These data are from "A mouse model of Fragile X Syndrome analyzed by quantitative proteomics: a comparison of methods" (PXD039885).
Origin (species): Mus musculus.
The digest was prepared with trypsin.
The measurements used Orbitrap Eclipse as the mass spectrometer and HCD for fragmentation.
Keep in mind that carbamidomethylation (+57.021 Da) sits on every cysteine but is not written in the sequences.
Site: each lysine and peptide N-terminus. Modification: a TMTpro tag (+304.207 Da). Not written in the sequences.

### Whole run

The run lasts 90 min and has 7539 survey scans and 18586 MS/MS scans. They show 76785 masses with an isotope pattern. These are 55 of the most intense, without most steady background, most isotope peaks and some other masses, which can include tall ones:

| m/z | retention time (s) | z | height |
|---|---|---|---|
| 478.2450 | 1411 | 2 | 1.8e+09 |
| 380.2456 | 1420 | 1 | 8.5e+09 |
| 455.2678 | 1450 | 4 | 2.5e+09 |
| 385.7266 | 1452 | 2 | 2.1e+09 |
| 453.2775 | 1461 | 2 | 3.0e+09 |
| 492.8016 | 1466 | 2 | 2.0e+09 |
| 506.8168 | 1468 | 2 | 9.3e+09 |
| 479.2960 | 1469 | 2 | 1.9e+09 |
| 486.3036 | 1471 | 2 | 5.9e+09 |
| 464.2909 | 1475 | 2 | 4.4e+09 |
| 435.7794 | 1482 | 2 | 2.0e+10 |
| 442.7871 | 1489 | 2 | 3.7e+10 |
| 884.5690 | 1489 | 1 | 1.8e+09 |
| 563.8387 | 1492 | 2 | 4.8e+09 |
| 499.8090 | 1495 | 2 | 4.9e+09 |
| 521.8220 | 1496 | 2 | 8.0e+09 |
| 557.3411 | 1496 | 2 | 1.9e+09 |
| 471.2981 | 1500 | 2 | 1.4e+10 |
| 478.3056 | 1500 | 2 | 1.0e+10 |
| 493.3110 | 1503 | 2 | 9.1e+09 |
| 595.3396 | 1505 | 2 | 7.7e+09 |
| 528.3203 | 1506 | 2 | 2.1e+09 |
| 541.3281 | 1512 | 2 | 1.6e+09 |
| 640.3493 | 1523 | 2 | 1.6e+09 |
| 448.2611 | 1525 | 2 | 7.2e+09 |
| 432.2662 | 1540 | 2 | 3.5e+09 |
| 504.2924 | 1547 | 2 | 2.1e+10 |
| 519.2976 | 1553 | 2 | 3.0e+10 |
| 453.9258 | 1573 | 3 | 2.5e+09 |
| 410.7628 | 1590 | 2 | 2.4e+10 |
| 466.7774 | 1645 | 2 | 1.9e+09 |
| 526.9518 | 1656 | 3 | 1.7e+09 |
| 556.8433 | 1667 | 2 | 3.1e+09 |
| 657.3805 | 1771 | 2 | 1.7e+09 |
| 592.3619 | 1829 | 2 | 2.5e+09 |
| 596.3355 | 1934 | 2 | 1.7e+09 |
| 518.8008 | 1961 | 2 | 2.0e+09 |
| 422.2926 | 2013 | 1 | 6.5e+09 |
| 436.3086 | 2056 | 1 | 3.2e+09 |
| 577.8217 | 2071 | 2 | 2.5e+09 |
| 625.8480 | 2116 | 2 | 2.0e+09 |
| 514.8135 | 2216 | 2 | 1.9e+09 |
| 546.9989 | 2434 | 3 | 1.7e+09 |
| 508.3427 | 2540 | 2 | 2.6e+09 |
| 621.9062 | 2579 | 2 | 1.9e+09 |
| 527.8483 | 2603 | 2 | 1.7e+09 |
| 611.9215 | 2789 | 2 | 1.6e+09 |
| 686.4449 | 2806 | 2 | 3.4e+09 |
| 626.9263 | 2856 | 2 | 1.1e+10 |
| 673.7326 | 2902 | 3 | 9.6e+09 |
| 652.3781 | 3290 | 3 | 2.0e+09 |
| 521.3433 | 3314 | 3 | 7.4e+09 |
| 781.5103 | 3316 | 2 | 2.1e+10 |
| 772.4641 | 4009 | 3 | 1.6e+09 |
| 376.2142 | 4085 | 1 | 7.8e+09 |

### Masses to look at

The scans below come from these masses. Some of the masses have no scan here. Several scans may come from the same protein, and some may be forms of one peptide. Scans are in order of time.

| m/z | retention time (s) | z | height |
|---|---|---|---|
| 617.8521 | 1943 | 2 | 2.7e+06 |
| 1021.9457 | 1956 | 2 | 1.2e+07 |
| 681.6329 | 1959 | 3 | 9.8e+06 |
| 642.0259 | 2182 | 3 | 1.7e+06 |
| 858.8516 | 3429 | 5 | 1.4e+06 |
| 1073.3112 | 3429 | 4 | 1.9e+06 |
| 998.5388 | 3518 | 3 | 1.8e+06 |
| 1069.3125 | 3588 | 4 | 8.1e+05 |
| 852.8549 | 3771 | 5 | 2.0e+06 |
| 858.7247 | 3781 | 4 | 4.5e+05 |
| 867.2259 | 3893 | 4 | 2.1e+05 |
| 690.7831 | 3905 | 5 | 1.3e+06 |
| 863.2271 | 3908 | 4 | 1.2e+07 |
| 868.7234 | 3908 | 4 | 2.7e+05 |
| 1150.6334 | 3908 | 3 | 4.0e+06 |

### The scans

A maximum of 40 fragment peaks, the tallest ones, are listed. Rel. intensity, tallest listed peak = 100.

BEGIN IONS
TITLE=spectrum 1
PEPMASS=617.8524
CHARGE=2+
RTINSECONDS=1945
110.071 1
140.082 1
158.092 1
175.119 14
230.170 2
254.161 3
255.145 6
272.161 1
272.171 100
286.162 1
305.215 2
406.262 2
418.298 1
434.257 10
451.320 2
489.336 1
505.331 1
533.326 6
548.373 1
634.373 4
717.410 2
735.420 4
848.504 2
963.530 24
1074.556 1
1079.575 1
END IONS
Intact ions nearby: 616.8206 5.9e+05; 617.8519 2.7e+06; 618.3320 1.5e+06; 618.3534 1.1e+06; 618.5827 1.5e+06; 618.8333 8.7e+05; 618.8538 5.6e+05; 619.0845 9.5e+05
Putative peptide: EVTTIDPR (confidence 0.99)
Source protein: ATP-dependent RNA helicase DHX8 (Dhx8, A2A4P0)
Ion assignments:
ion	m/z
y1	175.119
y2	272.171
b1	434.257
b2	533.326
b3	634.373
b4	735.420
b5	848.504
b6	963.530
y1-NH3	158.092
y2-H2O	254.161
y2-NH3	255.145
b4-H2O	717.410
a1	406.262
a2	505.331
cleaved tag	305.215

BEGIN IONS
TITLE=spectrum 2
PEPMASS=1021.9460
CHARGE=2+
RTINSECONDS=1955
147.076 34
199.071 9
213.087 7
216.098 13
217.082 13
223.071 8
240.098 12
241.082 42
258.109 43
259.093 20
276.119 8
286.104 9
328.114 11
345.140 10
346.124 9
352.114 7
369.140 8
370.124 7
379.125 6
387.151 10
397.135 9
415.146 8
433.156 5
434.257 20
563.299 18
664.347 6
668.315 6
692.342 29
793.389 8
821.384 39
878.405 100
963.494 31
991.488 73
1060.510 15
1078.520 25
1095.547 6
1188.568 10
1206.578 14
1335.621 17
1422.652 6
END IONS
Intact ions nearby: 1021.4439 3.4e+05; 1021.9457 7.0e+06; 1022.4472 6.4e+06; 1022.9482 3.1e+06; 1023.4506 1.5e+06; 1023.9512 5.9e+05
Putative peptide: EEEEGISQESSEEEQ (confidence 0.99)
Source protein: High mobility group protein HMG-I/HMG-Y (Hmga1, P17095)
Ion assignments:
ion	m/z
y1	147.076
y2	276.119
b1	434.257
b2	563.299
b3	692.342
b4	821.384
b5	878.405
b6	991.488
b7	1078.520
b8	1206.578
b9	1335.621
b10	1422.652
y2-H2O	258.109
y2-NH3	259.093
y3-H2O	387.151
b7-H2O	1060.510
b8-H2O	1188.568
a3	664.347
a4	793.389
a6	963.494
int ES-H2O	199.071
int SQ	216.098
int ES	217.082
int SEE-H2O	328.114
int SQE	345.140
int SEE	346.124
int ESSE	433.156

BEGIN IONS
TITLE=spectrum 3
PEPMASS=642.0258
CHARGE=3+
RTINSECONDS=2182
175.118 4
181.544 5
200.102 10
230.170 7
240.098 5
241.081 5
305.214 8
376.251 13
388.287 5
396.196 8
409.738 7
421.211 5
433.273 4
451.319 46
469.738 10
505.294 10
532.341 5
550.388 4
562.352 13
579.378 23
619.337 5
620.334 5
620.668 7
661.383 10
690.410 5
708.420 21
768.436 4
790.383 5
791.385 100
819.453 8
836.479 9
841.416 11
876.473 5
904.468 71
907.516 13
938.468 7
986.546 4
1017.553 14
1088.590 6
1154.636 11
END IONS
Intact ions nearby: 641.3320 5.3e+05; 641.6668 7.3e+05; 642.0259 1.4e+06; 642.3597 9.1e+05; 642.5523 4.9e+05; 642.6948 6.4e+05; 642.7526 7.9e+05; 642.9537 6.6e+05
Putative peptide: AENGDLIAQEQK (confidence 0.99)
Source protein: Dihydropyrimidinase-related protein 1 (Crmp1, P97427)
Ion assignments:
ion	m/z
y1	451.319
y2	579.378
y3	708.420
y4	836.479
y5	907.516
b1	376.251
b2	505.294
b3	619.337
b5	791.385
b6	904.468
b7	1017.553
b8	1088.590
y2-NH3	562.352
y3-H2O	690.410
y4-NH3	819.453
y4-H2O++	409.738
a6	876.473
int AQ	200.102
cleaved tag	305.214

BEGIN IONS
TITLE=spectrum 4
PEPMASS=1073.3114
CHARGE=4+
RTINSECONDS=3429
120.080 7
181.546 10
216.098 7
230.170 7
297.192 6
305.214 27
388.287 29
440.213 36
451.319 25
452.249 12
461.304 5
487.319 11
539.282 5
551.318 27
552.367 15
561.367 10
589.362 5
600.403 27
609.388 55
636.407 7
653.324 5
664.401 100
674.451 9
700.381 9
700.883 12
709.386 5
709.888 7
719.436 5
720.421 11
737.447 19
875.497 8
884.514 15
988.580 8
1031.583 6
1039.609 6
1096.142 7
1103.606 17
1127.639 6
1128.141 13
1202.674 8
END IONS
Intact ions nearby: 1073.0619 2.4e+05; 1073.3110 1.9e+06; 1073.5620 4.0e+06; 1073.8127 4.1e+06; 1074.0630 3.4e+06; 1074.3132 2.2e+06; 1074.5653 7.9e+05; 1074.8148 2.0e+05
Putative peptide: M(ox)VIPGGIDVNTYLQKPSQGM(ox)TSADDFFQGTK (confidence 0.90)
Source protein: Dihydropyrimidinase-related protein 1 (Crmp1, P97427)
Ion assignments:
ion	m/z
y1	451.319
y2	552.367
y3	609.388
y4	737.447
y5	884.514
y6	1031.583
b1	452.249
b2	551.318
b3	664.401
b6	875.497
b7	988.580
b8	1103.606
b9	1202.674
b15++	1127.639
y4-H2O	719.436
y4-NH3	720.421
b2-CH4SO	487.319
b3-CH4SO	600.403
b8-CH4SO	1039.609
a3	636.407
int NT	216.098
int PGGID	440.213
int PGGIDV	539.282
int QK	561.367
int LQK	674.451
imm. F	120.080
cleaved tag	305.214
b15++ isotope	1128.141

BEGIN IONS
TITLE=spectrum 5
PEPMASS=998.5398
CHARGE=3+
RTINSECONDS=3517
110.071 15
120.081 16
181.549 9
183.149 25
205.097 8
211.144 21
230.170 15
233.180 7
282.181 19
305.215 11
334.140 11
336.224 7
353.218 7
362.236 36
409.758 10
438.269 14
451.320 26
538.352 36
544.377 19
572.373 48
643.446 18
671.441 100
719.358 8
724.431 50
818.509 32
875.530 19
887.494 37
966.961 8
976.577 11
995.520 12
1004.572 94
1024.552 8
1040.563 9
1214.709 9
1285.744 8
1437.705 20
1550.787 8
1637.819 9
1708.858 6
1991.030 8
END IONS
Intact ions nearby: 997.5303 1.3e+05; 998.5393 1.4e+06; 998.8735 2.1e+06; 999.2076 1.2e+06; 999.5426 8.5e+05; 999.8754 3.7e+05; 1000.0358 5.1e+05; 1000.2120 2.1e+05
Putative peptide: GPLVFGEPIAASLGTD(-h2o)GTHYWSK (confidence 0.80); else anything else (confidence 0.20)
Source protein: Dihydropyrimidinase-related protein 1 (Crmp1, P97427), if the peptide is right
Ion assignments:
ion	m/z
y1	451.320
y2	538.352
y3	724.431
y4	887.494
y5	1024.552
y10	1437.705
y10++	719.358
y11	1550.787
y12	1637.819
y13	1708.858
y16++	995.520
b1	362.236
b3	572.373
b4	671.441
b5	818.509
b6	875.530
b7	1004.572
b9	1214.709
b10	1285.744
a3	544.377
a4	643.446
a7	976.577
int PL-CO	183.149
int FG	205.097
int PL	211.144
int PIA	282.181
int FGE	334.140
int PIAA	353.218
imm. H	110.071
imm. F	120.081
cleaved tag	305.215

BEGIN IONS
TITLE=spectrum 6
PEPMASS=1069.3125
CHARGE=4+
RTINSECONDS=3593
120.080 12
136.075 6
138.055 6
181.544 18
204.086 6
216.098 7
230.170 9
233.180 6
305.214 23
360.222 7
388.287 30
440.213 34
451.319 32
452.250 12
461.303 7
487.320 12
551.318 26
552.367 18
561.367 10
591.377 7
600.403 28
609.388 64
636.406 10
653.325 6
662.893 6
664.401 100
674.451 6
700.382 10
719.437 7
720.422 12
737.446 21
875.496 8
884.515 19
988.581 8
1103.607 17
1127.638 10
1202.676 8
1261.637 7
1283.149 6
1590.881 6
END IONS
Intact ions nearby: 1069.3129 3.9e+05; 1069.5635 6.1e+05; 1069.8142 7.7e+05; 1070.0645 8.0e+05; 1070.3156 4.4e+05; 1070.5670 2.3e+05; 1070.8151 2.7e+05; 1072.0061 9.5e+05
Against scan 4, this peptide measures about 16.00 Da lighter. The peaks in common include that scan's b8, b9, b15++, y1, y2, y3, y4 and y5.
Putative peptide: M(ox)VIPGGIDVNTYLQKPSQGMTSADDFFQGTK (confidence 0.90)
Source protein: Dihydropyrimidinase-related protein 1 (Crmp1, P97427)
Ion assignments:
ion	m/z
y1	451.319
y2	552.367
y3	609.388
y4	737.446
y5	884.515
y8	1261.637
b1	452.250
b2	551.318
b3	664.401
b6	875.496
b7	988.581
b8	1103.607
b9	1202.676
b15++	1127.638
y3-H2O	591.377
y4-H2O	719.437
y4-NH3	720.422
y4-H2O++	360.222
b2-CH4SO	487.320
b3-CH4SO	600.403
a3	636.406
int NT	216.098
int PGGID	440.213
int QK	561.367
int LQK	674.451
imm. F	120.080
imm. Y	136.075
cleaved tag	305.214

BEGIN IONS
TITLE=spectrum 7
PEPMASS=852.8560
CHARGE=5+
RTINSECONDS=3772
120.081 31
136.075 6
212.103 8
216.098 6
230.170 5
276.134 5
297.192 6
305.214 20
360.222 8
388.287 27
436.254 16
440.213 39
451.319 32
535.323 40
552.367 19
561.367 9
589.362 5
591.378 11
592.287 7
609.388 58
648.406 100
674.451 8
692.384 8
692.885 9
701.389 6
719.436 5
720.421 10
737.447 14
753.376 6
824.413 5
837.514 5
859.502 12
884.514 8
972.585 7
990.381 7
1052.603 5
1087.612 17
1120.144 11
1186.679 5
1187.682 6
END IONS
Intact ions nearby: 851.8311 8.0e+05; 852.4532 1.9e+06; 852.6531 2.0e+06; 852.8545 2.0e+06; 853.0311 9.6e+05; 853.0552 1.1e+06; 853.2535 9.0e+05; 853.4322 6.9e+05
Putative peptide: MVIPGGIDVNTYLQKPSQGMTSADDFFQGTK picked at isotope +2 (confidence 0.90)
Source protein: Dihydropyrimidinase-related protein 1 (Crmp1, P97427)
Ion assignments:
ion	m/z
y1	451.319
y2	552.367
y3	609.388
y4	737.447
y5	884.514
b1	436.254
b2	535.323
b3	648.406
b6	859.502
b7	972.585
b8	1087.612
b9	1186.679
y3-H2O	591.378
y4-H2O	719.436
y4-NH3	720.421
y4-H2O++	360.222
int PGG	212.103
int NT	216.098
int FQ	276.134
int PGGID	440.213
int QK	561.367
int LQK	674.451
int YLQK	837.514
imm. F	120.081
imm. Y	136.075
cleaved tag	305.214
b9 isotope	1187.682

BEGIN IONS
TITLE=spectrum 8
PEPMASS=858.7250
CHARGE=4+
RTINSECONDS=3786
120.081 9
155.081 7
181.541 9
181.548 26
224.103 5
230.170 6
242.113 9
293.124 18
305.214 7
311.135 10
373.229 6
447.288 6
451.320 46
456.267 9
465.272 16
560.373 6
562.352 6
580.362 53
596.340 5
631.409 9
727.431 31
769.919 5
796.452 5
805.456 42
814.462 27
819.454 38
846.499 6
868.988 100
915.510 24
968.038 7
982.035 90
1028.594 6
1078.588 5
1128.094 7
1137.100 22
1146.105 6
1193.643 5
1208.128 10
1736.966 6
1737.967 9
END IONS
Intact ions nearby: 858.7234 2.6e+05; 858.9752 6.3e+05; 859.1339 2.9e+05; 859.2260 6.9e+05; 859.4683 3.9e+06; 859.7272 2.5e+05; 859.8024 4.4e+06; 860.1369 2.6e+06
Putative peptide: AALAGGTTMIID(-h2o)HVVPEPGSSLLTSFEK (confidence 0.85); else anything else (confidence 0.15)
Source protein: Dihydropyrimidinase-related protein 1 (Crmp1, P97427)
Ion assignments:
ion	m/z
y1	451.320
y2	580.362
y3	727.431
y4	814.462
y5	915.510
y6	1028.594
b2	447.288
b3	560.373
b4	631.409
b7	846.499
b9	1078.588
b13++	769.919
b14++	819.454
b15	1736.966
b15++	868.988
b17++	982.035
b21++	1146.105
y2-H2O	562.352
y4-H2O	796.452
b21-H2O++	1137.100
b22-H2O++	1193.643
int PG	155.081
int PGS-H2O	224.103
int PGS	242.113
imm. F	120.081
cleaved tag	305.214
b15 isotope	1737.967

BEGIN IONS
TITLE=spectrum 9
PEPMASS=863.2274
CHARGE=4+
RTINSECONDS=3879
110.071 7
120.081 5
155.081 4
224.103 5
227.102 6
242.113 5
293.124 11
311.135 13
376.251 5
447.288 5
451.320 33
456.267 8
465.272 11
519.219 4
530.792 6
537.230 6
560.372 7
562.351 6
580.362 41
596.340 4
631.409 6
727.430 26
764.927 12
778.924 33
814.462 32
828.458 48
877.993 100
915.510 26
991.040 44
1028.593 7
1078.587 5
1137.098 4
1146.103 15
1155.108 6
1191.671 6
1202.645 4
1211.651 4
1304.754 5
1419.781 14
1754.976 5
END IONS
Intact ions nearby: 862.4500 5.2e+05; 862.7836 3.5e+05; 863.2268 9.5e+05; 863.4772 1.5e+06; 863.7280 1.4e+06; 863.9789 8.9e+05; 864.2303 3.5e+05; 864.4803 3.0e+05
Relative to scan 8, this peptide measures about 18.01 Da heavier. Recurring here: that scan's b4, b9, y1, y2, y3, y4, y5 and y6. Moved by the same mass, divided by the ion's charge: scan 8's b13++ to 778.924, b14++ to 828.458, b15 to 1754.976, b15++ to 877.993, b17++ to 991.040.
Putative peptide: AALAGGTTMIIDHVVPEPGSSLLTSFEK (confidence 0.99)
Source protein: Dihydropyrimidinase-related protein 1 (Crmp1, P97427)
Ion assignments:
ion	m/z
y1	451.320
y2	580.362
y3	727.430
y4	814.462
y5	915.510
y6	1028.593
b1	376.251
b2	447.288
b3	560.372
b4	631.409
b9	1078.587
b10	1191.671
b11	1304.754
b12	1419.781
b13++	778.924
b14++	828.458
b15	1754.976
b15++	877.993
b17++	991.040
b21++	1155.108
b22++	1211.651
y2-H2O	562.351
b21-H2O++	1146.103
b22-H2O++	1202.645
int PG	155.081
int PGS-H2O	224.103
int PE	227.102
int PGS	242.113
imm. H	110.071
imm. F	120.081

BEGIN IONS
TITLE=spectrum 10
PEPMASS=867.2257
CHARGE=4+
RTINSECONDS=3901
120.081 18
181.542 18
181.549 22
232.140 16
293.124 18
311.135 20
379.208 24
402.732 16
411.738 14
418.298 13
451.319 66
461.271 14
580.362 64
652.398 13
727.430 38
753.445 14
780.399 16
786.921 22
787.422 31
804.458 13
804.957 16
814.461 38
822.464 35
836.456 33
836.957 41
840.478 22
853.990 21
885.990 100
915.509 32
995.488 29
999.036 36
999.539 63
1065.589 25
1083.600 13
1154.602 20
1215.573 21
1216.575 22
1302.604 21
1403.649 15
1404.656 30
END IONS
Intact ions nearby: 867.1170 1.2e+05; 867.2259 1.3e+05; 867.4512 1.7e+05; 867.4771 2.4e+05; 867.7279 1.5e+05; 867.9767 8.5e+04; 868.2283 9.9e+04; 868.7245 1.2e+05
Against scan 9, the neutral mass is about 15.99 Da heavier. Shared peaks include that scan's y1, y2, y3, y4 and y5. Moved by the same mass, divided by the ion's charge: scan 9's b13++ to 786.921, b14++ to 836.456, b15++ to 885.990, b17++ to 999.036.
Putative peptide: AALAGGTTM(ox)IIDHVVPEPGSSLLTSFEK (confidence 0.90)
Source protein: Dihydropyrimidinase-related protein 1 (Crmp1, P97427)
Ion assignments:
ion	m/z
y1	451.319
y2	580.362
y3	727.430
y4	814.461
y5	915.509
b13++	786.921
b14++	836.456
b15++	885.990
b17++	999.036
imm. F	120.081
b13++ isotope	787.422
b14++ isotope	836.957
b17++ isotope	999.539
Likely co-fragmented peptide: LSFTSVGSITSGYSQSSQVFGR (3+, m/z 867.12): y2 232.140, y3 379.208, b3 652.398, b4 753.445, y7 780.399, b5 840.478, y9 995.488, b8 1083.600, y11 1215.573, y12 1302.604, y13 1403.649

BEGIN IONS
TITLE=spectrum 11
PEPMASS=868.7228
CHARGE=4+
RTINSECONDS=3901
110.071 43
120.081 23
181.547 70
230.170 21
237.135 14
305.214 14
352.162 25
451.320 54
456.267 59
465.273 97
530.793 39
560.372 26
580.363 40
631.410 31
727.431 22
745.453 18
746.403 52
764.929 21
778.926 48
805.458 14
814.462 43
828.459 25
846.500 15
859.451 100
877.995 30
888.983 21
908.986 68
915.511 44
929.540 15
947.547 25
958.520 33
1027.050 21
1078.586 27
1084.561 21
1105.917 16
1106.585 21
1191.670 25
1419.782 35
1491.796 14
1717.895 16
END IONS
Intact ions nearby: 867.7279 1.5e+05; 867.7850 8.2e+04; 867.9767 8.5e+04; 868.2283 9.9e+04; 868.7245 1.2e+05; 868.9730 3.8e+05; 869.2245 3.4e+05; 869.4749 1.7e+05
Putative peptide: unknown

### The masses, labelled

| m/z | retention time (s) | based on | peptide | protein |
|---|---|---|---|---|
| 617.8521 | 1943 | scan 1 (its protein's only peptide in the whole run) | EVTTIDPR | Dhx8 (rests on one peptide) |
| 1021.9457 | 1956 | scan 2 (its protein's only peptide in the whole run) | EEEEGISQESSEEEQ | Hmga1 (rests on one peptide) |
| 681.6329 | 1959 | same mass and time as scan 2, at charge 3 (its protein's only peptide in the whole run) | EEEEGISQESSEEEQ | Hmga1 (rests on one peptide) |
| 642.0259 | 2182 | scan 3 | AENGDLIAQEQK | Crmp1 |
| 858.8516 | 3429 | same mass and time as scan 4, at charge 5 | M(ox)VIPGGIDVNTYLQKPSQGM(ox)TSADDFFQGTK | Crmp1 |
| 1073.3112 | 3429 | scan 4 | M(ox)VIPGGIDVNTYLQKPSQGM(ox)TSADDFFQGTK | Crmp1 |
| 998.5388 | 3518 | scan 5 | GPLVFGEPIAASLGTD(-h2o)GTHYWSK (uncertain) | Crmp1, if the peptide is right |
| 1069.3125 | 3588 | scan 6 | M(ox)VIPGGIDVNTYLQKPSQGMTSADDFFQGTK | Crmp1 |
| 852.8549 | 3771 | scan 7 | MVIPGGIDVNTYLQKPSQGMTSADDFFQGTK picked at isotope +2 | Crmp1 |
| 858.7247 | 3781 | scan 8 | AALAGGTTMIID(-h2o)HVVPEPGSSLLTSFEK | Crmp1 |
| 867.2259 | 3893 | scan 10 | AALAGGTTM(ox)IIDHVVPEPGSSLLTSFEK | Crmp1 |
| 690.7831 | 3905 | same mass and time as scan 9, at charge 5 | AALAGGTTMIIDHVVPEPGSSLLTSFEK | Crmp1 |
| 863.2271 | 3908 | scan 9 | AALAGGTTMIIDHVVPEPGSSLLTSFEK | Crmp1 |
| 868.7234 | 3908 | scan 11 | unlabelled | - |
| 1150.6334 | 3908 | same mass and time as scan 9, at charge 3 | AALAGGTTMIIDHVVPEPGSSLLTSFEK | Crmp1 |

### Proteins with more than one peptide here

- Scans 3, 4, 6, 7, 8, 9 and 10: 3 peptides of Dihydropyrimidinase-related protein 1 (Crmp1, P97427). These scans cover residues 64-122 and 199-210 of its 572 residues. Scan 5 may belong here too.